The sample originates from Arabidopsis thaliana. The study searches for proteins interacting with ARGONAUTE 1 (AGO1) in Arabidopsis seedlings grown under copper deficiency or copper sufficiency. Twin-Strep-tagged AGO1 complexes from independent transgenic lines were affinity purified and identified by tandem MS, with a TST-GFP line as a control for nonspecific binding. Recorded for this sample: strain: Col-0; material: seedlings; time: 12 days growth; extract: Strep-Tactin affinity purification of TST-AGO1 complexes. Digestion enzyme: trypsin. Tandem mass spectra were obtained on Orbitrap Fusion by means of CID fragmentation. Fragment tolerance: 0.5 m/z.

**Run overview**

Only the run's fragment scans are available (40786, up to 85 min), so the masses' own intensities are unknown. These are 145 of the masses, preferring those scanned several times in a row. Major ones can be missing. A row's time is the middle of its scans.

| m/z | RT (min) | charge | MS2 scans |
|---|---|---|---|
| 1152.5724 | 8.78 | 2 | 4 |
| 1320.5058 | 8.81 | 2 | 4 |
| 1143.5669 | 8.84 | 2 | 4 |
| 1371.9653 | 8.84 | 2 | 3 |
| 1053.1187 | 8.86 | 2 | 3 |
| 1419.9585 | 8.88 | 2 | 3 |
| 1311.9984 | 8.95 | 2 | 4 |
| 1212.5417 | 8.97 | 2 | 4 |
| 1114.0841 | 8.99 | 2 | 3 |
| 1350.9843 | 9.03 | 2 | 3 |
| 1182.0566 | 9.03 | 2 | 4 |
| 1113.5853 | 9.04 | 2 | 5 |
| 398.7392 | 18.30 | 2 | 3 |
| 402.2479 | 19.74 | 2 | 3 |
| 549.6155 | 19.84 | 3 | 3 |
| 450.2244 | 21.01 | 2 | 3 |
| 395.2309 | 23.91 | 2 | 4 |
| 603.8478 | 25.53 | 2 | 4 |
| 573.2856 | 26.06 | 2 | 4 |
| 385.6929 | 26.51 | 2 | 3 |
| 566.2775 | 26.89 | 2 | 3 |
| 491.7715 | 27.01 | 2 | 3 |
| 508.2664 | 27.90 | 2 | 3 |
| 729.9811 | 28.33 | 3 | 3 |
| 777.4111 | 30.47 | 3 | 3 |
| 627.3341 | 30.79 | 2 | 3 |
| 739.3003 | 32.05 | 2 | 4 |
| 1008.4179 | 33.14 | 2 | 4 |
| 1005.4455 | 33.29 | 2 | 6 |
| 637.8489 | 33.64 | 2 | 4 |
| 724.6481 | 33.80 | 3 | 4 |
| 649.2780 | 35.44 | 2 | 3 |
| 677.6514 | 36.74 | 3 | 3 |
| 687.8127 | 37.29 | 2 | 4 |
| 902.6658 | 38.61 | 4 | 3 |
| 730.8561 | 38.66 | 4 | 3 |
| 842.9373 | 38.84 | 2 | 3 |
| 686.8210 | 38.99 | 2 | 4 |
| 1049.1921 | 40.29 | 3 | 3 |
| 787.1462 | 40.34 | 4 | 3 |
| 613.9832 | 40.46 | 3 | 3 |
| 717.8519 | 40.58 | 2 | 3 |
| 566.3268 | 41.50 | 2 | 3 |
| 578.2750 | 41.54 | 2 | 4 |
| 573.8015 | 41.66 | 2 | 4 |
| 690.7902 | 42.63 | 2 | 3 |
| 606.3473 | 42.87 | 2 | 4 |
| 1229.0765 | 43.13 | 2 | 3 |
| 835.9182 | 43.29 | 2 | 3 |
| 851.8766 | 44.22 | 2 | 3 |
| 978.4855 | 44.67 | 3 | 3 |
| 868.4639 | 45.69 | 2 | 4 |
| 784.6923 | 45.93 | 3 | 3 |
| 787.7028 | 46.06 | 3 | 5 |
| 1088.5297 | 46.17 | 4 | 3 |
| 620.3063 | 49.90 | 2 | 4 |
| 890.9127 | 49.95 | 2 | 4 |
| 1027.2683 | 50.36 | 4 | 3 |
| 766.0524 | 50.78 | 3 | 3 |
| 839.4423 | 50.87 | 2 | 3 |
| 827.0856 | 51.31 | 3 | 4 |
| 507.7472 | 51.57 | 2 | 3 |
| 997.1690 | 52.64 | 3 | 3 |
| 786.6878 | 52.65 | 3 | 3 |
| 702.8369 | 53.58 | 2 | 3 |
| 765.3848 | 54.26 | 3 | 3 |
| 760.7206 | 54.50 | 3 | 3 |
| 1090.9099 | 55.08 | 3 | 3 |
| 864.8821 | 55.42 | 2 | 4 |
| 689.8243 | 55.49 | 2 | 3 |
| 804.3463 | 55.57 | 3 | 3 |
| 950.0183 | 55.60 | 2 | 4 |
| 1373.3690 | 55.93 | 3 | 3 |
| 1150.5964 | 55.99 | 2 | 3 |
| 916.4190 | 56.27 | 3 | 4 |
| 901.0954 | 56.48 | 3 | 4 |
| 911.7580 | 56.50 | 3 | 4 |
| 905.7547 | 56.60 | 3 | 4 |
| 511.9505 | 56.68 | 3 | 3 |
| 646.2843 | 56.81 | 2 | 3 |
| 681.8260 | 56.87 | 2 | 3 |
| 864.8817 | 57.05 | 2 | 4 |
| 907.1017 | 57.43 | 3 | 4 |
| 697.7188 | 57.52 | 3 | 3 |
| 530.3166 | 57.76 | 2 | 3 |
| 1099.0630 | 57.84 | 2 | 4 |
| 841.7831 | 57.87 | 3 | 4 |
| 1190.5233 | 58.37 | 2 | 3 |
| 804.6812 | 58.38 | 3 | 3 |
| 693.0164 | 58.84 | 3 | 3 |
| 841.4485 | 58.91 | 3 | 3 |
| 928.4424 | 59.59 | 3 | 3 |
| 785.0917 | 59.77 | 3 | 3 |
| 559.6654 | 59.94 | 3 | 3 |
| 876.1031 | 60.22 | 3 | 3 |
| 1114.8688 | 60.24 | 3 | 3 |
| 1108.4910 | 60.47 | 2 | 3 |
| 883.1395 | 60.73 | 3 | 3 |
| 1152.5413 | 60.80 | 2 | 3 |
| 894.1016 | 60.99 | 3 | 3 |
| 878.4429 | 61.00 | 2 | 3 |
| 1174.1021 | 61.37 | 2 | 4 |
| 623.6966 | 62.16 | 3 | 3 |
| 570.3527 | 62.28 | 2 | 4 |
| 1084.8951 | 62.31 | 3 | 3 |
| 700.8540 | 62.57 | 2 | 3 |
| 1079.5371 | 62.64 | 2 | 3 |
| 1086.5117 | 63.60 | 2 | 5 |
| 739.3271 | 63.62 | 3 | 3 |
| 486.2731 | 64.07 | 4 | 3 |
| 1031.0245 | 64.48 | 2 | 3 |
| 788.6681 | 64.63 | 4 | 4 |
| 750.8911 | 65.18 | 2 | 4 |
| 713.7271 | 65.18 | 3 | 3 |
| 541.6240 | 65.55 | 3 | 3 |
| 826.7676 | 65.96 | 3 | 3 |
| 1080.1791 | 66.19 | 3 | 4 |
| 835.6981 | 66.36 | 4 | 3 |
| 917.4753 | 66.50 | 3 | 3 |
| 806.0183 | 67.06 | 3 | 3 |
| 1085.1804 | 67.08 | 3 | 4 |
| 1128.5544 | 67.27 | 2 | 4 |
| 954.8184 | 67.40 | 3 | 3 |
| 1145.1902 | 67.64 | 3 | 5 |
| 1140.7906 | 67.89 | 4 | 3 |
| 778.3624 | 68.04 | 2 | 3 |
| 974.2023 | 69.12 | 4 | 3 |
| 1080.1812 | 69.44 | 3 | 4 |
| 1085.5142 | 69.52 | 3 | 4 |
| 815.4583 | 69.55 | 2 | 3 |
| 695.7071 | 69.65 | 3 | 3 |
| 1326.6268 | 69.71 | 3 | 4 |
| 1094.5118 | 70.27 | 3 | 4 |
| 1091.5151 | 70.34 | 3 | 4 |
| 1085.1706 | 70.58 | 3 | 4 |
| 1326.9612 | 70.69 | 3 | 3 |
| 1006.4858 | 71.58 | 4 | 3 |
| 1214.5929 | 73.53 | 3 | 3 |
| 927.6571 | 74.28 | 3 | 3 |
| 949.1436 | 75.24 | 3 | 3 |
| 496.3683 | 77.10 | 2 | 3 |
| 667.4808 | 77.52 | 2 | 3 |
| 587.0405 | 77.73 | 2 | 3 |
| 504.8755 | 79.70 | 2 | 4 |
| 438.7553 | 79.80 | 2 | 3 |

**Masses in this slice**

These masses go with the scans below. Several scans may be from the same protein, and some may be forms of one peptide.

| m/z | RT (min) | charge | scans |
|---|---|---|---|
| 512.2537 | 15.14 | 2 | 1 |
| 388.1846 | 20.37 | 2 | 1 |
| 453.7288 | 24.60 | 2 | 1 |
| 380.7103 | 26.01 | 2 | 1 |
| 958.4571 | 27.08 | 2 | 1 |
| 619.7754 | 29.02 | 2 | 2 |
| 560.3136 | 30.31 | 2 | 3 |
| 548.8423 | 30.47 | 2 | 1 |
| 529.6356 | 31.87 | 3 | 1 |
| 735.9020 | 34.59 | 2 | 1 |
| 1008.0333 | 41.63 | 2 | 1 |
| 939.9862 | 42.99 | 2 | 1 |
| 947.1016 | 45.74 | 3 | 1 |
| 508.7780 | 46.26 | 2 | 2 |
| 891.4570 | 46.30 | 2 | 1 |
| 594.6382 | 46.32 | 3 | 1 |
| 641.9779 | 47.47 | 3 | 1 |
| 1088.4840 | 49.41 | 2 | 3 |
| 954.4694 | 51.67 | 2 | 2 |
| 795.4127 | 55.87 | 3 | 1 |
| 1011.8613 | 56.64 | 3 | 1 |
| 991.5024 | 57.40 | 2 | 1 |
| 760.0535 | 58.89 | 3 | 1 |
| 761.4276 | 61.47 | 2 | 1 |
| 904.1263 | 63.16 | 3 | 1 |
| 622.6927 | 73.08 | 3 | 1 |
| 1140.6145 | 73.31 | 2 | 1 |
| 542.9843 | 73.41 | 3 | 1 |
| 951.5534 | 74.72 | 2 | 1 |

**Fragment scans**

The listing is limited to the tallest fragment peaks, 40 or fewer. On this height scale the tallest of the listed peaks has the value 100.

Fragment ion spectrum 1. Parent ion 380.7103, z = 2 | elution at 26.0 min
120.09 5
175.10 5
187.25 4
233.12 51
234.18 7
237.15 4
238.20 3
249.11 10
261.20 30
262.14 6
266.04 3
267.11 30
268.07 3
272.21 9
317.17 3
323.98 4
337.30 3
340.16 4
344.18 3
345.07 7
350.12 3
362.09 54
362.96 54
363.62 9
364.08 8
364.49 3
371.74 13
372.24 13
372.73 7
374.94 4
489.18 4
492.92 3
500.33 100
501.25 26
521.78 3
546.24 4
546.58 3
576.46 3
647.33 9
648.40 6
Match: LFGGGGPR (confidence 65%)
Assignments:
120.09	imm(F)
175.10	y1
233.12	a2
261.20	b2
272.21	y2
371.74	parent-H2O++
489.18	b6
500.33	y6
501.25	y6 isotope
647.33	y7

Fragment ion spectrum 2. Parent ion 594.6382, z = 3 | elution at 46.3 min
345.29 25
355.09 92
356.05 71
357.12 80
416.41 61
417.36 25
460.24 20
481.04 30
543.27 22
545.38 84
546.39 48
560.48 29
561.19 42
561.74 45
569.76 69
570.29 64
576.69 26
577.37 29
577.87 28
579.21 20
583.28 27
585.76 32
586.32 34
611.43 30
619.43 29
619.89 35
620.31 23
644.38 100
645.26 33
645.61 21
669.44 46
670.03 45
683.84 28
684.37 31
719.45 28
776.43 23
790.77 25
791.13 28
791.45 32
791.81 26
Match: SNNEPHAFLQVEALGR (confidence 90%)
Assignments:
345.29	y3
416.41	y4
545.38	y5
569.76	b10++
619.43	b11++
644.38	y6
645.26	y6 isotope
669.44	y12++
683.84	b12++
719.45	b13++
791.13	y14++

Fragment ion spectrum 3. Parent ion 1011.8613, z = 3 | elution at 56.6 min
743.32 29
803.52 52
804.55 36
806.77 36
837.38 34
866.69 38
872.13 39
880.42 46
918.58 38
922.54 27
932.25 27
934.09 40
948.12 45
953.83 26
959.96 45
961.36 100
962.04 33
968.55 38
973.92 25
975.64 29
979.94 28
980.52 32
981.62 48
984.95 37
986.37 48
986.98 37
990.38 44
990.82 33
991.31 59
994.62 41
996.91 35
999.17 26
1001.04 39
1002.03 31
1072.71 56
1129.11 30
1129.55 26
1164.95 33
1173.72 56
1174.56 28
Match: SFADNATALKTQLDQQKGVVDNLVSNTR (confidence 90%)
Assignments:
803.52	y7
837.38	y15++
918.58	y8
959.96	b18++
999.17	y18-H2O++
1129.11	y20++
1173.72	y11
1174.56	y11 isotope

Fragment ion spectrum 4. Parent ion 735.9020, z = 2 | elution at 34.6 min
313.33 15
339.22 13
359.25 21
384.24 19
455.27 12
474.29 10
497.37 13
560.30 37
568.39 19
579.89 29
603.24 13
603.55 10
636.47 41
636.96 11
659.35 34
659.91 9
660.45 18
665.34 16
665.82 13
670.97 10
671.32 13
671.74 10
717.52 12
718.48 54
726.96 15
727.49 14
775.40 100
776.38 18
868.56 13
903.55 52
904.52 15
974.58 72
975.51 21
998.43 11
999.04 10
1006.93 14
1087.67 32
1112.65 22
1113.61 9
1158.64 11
Match: AQLALAKGDEDLAR (confidence 99%)
Assignments:
313.33	b3
359.25	y3
384.24	b4
474.29	y4
497.37	b5
568.39	b6
579.89	y11++
603.24	y5
636.47	y12++
718.48	y6
726.96	parent-H2O++
775.40	y7
776.38	y7 isotope
868.56	b9
903.55	y8
904.52	y8 isotope
974.58	y9
975.51	y9 isotope
1087.67	y10
1112.65	b11
1113.61	b11 isotope
1158.64	y11

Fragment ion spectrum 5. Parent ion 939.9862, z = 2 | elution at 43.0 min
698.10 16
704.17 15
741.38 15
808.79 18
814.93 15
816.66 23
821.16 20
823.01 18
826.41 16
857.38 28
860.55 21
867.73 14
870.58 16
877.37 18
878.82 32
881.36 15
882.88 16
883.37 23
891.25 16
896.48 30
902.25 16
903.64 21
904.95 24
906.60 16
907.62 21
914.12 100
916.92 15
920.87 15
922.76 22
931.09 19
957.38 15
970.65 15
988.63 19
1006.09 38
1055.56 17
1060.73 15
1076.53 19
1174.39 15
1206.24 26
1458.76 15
Match: SFADNATALKTQLDQQK (confidence 90%)
Assignments:
741.38	y6-H2O
823.01	y15++
860.55	y7
896.48	y16++
931.09	parent-H2O++
970.65	y8-H2O
988.63	y8
1458.76	y13 or b14-H2O

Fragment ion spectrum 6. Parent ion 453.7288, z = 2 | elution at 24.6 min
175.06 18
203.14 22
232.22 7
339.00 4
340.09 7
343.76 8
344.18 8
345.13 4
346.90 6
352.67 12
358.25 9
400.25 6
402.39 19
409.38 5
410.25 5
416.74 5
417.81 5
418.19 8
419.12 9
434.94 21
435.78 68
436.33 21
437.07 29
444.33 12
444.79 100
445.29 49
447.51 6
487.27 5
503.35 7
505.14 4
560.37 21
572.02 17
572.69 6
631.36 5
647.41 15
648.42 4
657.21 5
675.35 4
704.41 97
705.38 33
Match: AMGSGTGLGR (confidence 99%)
Assignments:
175.06	a2 or y1
203.14	b2
343.76	y8-H2O++
352.67	y8++
402.39	y4
444.79	parent-H2O++
487.27	b6-H2O
503.35	y5
505.14	b6
560.37	y6
647.41	y7
648.42	y7 isotope
675.35	b8
704.41	y8
705.38	y8 isotope

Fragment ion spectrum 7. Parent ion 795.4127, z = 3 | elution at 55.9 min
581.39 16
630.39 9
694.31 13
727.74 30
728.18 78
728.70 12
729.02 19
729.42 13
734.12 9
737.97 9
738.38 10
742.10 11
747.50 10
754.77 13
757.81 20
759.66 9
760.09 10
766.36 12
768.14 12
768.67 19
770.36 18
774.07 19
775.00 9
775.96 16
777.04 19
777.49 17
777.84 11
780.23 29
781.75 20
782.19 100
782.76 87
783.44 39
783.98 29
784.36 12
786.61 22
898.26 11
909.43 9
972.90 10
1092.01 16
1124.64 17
Match: TATKVQEMIGTVNTSGALSAFEK with an M+1 precursor (confidence 75%)
Assignments:
581.39	y5
630.39	b12++
694.31	y6
737.97	b14++ or y21+++
781.75	b15++
909.43	y9
1124.64	y11

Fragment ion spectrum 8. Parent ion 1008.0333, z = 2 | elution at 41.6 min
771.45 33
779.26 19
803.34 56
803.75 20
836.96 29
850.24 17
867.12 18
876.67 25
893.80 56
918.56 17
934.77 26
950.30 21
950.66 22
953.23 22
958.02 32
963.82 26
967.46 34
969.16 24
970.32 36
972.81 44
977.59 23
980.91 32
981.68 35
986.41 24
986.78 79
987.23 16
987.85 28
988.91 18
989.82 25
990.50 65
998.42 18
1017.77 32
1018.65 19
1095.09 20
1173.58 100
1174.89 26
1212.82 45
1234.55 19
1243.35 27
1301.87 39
Compared with scan 3, the neutral mass is about 1018.51 Da lighter. The peaks in common include scan 3's y7, y8 and y11.
Match: TQLDQQKGVVDNLVSNTR (confidence 90%)
Assignments:
803.34	y7
893.80	y16++
918.56	y8
1017.77	y9
1018.65	y9 isotope
1173.58	y11
1212.82	b11
1301.87	y12

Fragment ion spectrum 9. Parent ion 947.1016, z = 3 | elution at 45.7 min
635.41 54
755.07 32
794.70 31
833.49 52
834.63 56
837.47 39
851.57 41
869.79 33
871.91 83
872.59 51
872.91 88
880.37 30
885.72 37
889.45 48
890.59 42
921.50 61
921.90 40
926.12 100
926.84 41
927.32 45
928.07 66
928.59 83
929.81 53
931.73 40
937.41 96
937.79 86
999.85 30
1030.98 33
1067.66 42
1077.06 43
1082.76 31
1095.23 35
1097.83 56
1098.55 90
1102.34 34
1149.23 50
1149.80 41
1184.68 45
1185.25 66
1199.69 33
Match: MQLVATHSNDPYVDDYYHQAC(cam)LAK (confidence 60%)
Assignments:
871.91	y14++
1098.55	y18++
1149.23	y19++
1184.68	y20++

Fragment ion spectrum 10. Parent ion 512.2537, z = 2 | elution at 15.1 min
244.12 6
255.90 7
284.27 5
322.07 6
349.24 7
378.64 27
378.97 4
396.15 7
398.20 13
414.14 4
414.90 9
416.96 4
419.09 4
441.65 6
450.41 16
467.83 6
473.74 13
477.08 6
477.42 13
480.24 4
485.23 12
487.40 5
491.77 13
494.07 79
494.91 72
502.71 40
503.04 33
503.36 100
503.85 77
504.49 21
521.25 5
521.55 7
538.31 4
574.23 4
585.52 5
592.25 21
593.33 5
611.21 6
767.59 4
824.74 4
Match: EGSSAAATTTK (confidence 99%)
Assignments:
349.24	y3
414.14	b5-H2O
450.41	y4
485.23	b6-H2O
503.36	parent-H2O++
521.25	y5
574.23	b7
592.25	y6
593.33	y6 isotope

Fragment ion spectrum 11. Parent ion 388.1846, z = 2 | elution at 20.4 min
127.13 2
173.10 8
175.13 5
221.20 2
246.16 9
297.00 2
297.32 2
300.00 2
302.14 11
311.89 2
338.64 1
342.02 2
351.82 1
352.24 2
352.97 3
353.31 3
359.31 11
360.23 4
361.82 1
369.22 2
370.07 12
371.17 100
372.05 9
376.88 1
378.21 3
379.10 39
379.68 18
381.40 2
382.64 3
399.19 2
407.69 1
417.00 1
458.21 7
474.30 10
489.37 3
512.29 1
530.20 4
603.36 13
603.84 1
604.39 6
Compared with scan 4, this peptide measures about 695.43 Da lighter. The peaks in common include that scan's y3, y4 and y5. Moved by the same mass: that scan's b9 to 173.10 (b2 here).
Match: GDEDLAR (confidence 99%)
Assignments:
173.10	b2
175.13	y1
246.16	y2
302.14	b3
359.31	y3
360.23	y3 isotope
379.10	parent-H2O++
399.19	b4-H2O
474.30	y4
530.20	b5
603.36	y5

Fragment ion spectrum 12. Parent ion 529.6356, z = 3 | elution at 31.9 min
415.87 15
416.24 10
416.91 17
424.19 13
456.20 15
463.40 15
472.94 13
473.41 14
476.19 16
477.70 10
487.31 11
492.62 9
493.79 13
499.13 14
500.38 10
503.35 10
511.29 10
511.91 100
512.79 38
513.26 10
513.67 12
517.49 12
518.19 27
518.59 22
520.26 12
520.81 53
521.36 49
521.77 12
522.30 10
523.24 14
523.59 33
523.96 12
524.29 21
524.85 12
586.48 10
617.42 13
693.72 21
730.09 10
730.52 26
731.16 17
Match: KSQSLVALVNDKER (confidence 90%)
Assignments:
472.94	y8++
511.91	b10-H2O++
520.81	b10++
523.59	parent-H2O+++
730.09	y13++

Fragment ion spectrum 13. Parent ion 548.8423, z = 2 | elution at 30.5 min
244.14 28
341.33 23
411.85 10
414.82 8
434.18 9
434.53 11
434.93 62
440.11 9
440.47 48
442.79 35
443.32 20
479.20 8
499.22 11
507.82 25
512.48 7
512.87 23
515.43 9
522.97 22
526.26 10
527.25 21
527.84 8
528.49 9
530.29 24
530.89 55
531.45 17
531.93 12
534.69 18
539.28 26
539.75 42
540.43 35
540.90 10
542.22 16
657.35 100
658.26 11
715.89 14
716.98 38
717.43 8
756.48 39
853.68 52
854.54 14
Match: VLKVPGVEQK (confidence 75%)
Assignments:
341.33	b3
440.47	b4
442.79	y8++
539.75	parent-H2O++
657.35	y6
658.26	y6 isotope
756.48	y7

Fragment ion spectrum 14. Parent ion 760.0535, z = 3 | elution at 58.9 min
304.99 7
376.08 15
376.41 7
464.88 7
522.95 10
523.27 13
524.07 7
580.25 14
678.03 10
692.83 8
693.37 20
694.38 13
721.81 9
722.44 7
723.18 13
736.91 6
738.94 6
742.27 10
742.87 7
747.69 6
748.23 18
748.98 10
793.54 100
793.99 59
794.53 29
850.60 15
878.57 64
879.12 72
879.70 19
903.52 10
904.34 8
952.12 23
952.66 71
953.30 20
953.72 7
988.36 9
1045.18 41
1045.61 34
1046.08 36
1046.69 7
Match: (ac)-M(ox)DAFGIGSSLNQAPVTQDLKK (confidence 90%)
Assignments:
304.99	b2
376.08	b3
464.88	y8++
523.27	b4
580.25	b5
678.03	y12++
693.37	b6
721.81	y13++
722.44	a7
793.54	y15++
878.57	y17++
952.12	y18++
1045.18	y20++

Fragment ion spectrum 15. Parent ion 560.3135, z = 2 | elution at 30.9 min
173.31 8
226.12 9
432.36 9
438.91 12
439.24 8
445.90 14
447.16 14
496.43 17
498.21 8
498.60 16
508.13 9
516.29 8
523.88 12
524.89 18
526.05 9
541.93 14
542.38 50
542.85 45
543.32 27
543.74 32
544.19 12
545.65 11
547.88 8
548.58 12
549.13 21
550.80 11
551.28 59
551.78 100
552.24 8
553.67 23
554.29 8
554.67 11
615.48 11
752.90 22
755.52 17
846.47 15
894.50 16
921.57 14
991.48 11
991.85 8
Match: KPSLEYLNR (confidence 85%)
Assignments:
226.12	b2
496.43	y8++
551.78	parent-H2O++
894.50	y7
991.48	y8

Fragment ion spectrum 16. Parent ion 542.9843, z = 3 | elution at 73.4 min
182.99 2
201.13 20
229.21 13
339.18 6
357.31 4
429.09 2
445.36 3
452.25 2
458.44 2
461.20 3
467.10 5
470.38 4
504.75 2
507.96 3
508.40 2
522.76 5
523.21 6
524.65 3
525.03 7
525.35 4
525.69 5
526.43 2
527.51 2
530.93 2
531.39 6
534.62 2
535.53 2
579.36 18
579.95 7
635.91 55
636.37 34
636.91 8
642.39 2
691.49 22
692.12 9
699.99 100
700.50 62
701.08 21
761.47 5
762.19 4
Match: DLQLLEEIIDKGLK (confidence 90%)
Assignments:
201.13	a2
229.21	b2
339.18	b3-H2O
357.31	b3
445.36	y4
458.44	y8++
470.38	b4
579.36	y10++
635.91	y11++
699.99	y12++

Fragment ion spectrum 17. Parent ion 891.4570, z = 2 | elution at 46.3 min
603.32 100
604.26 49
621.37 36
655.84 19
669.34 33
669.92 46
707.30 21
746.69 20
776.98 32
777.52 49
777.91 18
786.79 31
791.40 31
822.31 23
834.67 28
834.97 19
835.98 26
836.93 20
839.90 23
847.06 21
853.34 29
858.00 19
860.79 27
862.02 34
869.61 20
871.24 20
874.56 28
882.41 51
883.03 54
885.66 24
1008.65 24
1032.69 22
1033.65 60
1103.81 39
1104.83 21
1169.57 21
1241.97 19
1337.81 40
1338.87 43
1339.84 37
Match: SNNEPHAFLQVEALGR (confidence 90%)
Assignments:
669.34	y12++
791.40	y14++
882.41	parent-H2O++
885.66	y8
1032.69	y9
1103.81	y10
1104.83	y10 isotope
1337.81	y12

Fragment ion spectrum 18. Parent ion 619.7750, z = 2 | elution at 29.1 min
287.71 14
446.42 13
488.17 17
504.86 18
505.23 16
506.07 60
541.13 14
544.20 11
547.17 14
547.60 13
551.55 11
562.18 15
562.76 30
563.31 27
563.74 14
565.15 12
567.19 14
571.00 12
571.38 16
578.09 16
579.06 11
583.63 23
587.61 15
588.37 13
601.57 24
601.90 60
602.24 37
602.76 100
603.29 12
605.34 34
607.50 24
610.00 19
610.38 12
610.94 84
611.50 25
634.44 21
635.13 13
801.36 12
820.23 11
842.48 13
Match: STETSVSQAAEE (confidence 90%)
Assignments:
488.17	b5-H2O
506.07	b5
547.17	y5
605.34	b6
610.94	parent-H2O++
634.44	y6
820.23	y8 or b8

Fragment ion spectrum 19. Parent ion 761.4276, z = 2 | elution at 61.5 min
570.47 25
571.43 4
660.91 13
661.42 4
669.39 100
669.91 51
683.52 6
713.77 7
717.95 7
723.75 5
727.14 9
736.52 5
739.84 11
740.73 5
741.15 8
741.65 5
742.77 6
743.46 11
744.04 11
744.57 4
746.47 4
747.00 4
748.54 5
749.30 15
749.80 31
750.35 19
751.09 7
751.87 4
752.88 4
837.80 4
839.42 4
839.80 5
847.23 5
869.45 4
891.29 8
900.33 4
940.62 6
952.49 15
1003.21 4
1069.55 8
Match: ALPNGEAWIPNLVK (confidence 90%)
Assignments:
570.47	y5
571.43	y5 isotope
669.39	y12++
683.52	y6
839.42	b8
869.45	y7
940.62	y8
952.49	b9
1069.55	y9

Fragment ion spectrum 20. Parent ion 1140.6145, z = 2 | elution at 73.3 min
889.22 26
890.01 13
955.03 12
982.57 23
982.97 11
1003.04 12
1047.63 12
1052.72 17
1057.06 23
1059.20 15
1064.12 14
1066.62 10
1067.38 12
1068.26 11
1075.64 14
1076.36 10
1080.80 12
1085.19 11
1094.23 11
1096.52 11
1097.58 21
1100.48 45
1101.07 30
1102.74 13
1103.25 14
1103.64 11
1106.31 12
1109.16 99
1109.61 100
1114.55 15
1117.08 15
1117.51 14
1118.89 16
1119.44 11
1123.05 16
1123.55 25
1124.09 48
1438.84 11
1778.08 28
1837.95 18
Match: GFIWPVAAYREFLNGDLIAK (confidence 60%)
Assignments:
889.22	y16++
1119.44	y10
1438.84	y12

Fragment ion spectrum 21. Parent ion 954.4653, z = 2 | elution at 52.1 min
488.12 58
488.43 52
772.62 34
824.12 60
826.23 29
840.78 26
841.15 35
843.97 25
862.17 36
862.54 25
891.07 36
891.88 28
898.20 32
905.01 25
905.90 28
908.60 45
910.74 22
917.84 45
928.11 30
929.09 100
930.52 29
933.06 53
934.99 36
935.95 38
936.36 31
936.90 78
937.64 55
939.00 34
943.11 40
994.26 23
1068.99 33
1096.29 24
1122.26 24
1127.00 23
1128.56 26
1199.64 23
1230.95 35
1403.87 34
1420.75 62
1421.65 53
Match: VNLGSEVYMQAEVPDTR (confidence 60%)
Assignments:
488.12	y4
862.54	b8
905.01	y16++
1420.75	b13
1421.65	b13 isotope

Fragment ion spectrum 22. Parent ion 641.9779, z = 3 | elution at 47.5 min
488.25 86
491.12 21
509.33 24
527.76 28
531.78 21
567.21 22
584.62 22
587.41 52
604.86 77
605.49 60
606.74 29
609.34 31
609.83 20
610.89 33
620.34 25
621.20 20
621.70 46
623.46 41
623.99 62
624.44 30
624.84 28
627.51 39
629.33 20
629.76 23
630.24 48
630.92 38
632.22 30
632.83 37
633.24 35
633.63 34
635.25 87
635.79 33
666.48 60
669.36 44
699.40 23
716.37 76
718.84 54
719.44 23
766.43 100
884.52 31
Match: VNLGSEVYM(ox)QAEVPDTR (confidence 90%)
Assignments:
488.25	y4
531.78	y9++
587.41	y5
604.86	b11++
669.36	b12++
699.40	b7
716.37	y6
718.84	b13++

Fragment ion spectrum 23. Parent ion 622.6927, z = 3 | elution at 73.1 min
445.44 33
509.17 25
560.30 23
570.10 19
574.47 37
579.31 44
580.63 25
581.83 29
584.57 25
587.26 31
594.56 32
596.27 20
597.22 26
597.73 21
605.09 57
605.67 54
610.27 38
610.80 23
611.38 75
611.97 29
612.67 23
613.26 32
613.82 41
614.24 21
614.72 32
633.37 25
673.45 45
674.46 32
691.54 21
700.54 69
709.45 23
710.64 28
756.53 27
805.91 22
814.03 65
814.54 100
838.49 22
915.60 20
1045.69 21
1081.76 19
Compared with scan 16, the neutral mass is about 239.13 Da heavier. Shared peaks include scan 16's y4 and y10++. Shifted by that mass: scan 16's b3 to 596.27 (b5 here), b4 to 709.45 (b6 here).
Match: (pyro)-QKDLQLLEEIIDKGLK (confidence 99%)
Assignments:
445.44	y4
560.30	y5
579.31	y10++
596.27	b5
597.22	b10++
673.45	y6
709.45	b6
756.53	y13++
814.03	y14++
915.60	y8

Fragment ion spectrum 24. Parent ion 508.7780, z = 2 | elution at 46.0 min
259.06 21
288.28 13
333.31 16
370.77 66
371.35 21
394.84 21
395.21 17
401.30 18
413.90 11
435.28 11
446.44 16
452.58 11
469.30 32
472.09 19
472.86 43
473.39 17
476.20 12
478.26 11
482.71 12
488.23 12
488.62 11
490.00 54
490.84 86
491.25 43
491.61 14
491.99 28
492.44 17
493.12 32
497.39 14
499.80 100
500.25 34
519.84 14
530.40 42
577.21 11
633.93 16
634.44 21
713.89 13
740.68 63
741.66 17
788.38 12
Match: EM(ox)PIELLR (confidence 98%)
Assignments:
259.06	b2-H2O
288.28	y2
370.77	y6++
401.30	y3
469.30	b4-H2O
499.80	parent-H2O++
530.40	y4
740.68	y6
741.66	y6 isotope

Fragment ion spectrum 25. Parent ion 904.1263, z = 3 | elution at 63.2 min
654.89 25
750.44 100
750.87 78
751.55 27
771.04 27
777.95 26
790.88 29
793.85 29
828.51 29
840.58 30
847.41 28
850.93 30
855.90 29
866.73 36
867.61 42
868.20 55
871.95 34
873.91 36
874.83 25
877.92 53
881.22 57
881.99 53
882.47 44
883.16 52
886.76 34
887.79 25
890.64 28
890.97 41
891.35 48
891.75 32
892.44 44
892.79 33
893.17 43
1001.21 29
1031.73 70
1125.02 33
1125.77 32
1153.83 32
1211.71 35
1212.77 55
Match: TLLVLTHAQFSPPDELSYETFSSK (confidence 60%)
Assignments:
654.89	b12++
750.44	y13++
793.85	y14++
867.61	y15++
1211.71	b11

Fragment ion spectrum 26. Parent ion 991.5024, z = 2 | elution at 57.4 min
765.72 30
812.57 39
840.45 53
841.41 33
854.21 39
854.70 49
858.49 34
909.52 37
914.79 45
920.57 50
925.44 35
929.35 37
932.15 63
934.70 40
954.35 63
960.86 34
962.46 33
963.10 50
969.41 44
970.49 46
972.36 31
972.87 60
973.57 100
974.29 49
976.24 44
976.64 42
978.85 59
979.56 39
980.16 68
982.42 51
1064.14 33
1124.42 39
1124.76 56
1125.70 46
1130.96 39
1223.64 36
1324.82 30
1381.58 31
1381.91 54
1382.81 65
Match: VQEMIGTVNTSGALSAFEK (confidence 90%)
Assignments:
765.72	y7
858.49	b8
909.52	y9
982.42	parent-H2O++
1124.76	y11
1125.70	y11 isotope
1223.64	y12
1324.82	y13
1381.91	y14

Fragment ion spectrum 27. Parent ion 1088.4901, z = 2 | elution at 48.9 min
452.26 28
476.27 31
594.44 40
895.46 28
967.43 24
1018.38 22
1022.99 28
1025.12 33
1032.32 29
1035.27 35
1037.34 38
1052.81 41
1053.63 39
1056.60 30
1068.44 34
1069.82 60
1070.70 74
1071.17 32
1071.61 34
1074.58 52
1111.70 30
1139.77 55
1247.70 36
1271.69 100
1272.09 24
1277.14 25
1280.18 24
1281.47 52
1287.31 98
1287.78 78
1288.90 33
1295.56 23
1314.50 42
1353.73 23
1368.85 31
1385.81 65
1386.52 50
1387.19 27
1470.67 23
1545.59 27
Match: unknown

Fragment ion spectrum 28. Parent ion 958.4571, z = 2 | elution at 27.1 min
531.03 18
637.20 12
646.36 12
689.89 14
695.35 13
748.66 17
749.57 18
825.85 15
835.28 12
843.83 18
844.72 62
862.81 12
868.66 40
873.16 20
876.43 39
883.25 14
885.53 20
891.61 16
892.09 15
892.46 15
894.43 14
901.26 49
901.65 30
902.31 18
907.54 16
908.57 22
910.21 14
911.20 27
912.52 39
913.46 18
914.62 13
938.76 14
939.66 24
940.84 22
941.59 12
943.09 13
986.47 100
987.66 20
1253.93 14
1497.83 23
Match: SGSSTPVNTVPENDGAKQQ (confidence 90%)
Assignments:
646.36	y6
885.53	b18++
912.52	b10-H2O
986.47	y9
987.66	y9 isotope

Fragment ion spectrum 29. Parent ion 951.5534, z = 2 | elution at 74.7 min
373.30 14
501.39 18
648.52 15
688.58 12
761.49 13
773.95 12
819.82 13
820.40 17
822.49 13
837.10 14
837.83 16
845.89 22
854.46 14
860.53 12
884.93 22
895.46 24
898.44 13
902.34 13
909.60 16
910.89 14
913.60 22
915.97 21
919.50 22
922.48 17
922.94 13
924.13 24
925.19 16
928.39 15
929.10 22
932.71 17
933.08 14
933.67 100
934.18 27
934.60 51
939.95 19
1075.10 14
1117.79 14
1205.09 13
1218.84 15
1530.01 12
Match: TLLEQSLQEVLFQIIK (confidence 90%)
Assignments:
373.30	y3
501.39	y4
648.52	y5
761.49	y6
860.53	y7
895.46	b8-H2O
913.60	b8
1117.79	y9
1530.01	b13

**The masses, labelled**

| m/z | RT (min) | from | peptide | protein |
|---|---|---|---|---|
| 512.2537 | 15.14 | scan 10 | EGSSAAATTTK | UXS2 |
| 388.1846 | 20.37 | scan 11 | GDEDLAR | VIPP1 |
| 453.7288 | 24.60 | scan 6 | AMGSGTGLGR | EPSIN2 (or a close relative) |
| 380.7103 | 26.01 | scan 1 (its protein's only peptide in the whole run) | LFGGGGPR (uncertain) | PLT3, if the peptide is right (rests on one peptide) |
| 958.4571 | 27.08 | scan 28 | SGSSTPVNTVPENDGAKQQ | CLB |
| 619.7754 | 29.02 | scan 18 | STETSVSQAAEE | MIC10 |
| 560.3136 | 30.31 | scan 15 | KPSLEYLNR | UXS2 |
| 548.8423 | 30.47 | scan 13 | VLKVPGVEQK (uncertain) | EPSIN2, if the peptide is right |
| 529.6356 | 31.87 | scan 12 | KSQSLVALVNDKER | EPSIN2 |
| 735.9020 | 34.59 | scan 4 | AQLALAKGDEDLAR | VIPP1 |
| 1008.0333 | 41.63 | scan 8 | TQLDQQKGVVDNLVSNTR | VIPP1 |
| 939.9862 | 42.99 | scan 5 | SFADNATALKTQLDQQK | VIPP1 |
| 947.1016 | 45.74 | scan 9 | MQLVATHSNDPYVDDYYHQAC(cam)LAK (uncertain) | PAT1, if the peptide is right |
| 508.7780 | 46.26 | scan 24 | EM(ox)PIELLR | PAT1 |
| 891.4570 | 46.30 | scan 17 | SNNEPHAFLQVEALGR | PAT1 |
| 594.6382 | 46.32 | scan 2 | SNNEPHAFLQVEALGR | PAT1 |
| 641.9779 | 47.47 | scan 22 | VNLGSEVYM(ox)QAEVPDTR | hypothetical protein (A0A7G2DZJ6) |
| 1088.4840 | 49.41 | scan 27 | unassigned | - |
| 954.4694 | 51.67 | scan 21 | VNLGSEVYMQAEVPDTR (uncertain) | hypothetical protein (A0A7G2DZJ6), if the peptide is right |
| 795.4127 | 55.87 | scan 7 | TATKVQEMIGTVNTSGALSAFEK with an M+1 precursor (uncertain) | VIPP1, if the peptide is right |
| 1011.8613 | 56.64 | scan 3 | SFADNATALKTQLDQQKGVVDNLVSNTR | VIPP1 |
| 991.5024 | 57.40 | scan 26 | VQEMIGTVNTSGALSAFEK | VIPP1 |
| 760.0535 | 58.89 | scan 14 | (ac)-M(ox)DAFGIGSSLNQAPVTQDLKK | PAT1 |
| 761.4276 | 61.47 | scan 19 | ALPNGEAWIPNLVK | TOC33 |
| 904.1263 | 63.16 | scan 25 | TLLVLTHAQFSPPDELSYETFSSK (uncertain) | TOC33, if the peptide is right |
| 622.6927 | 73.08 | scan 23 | (pyro)-QKDLQLLEEIIDKGLK | hypothetical protein (A0A7G2DZJ6) |
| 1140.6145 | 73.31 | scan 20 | GFIWPVAAYREFLNGDLIAK (uncertain) | PSAF, if the peptide is right |
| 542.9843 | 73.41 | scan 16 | DLQLLEEIIDKGLK | hypothetical protein (A0A7G2DZJ6) |
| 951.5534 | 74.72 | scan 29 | TLLEQSLQEVLFQIIK | ATG101 |

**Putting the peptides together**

- Scans 2, 14, 17 and 24: 3 peptides of Protein PAT1 homolog (PAT1, Q0WPK4). These scans cover residues 1-21, 451-466 and 753-760 of its 793 residues. Scan 9 may belong here too.
- Scans 3, 4, 5, 8, 11 and 26: 6 peptides of Membrane-associated protein VIPP1, chloroplastic (VIPP1, O80796). These scans cover residues 146-159, 167-194 and 223-241 of its 330 residues. Scan 7 may belong here too.
- Scans 6 and 12: 2 peptides of Clathrin interactor EPSIN 2 (EPSIN2, Q67YI9). These scans cover residues 132-145 and 773-782 of its 895 residues. 1 of the peptides could also come from a close relative. Scan 13 may belong here too.
- Scans 10 and 15: 2 peptides of UDP-glucuronic acid decarboxylase 2 (UXS2, Q9LZI2). These scans cover residues 94-102 and 431-441 of its 445 residues.
- Scans 16, 22 and 23: 3 peptides of hypothetical protein (AT9943_LOCUS2237, A0A7G2DZJ6). These scans cover residues 355-370 and 412-428 of its 501 residues. Scan 21 may belong here too.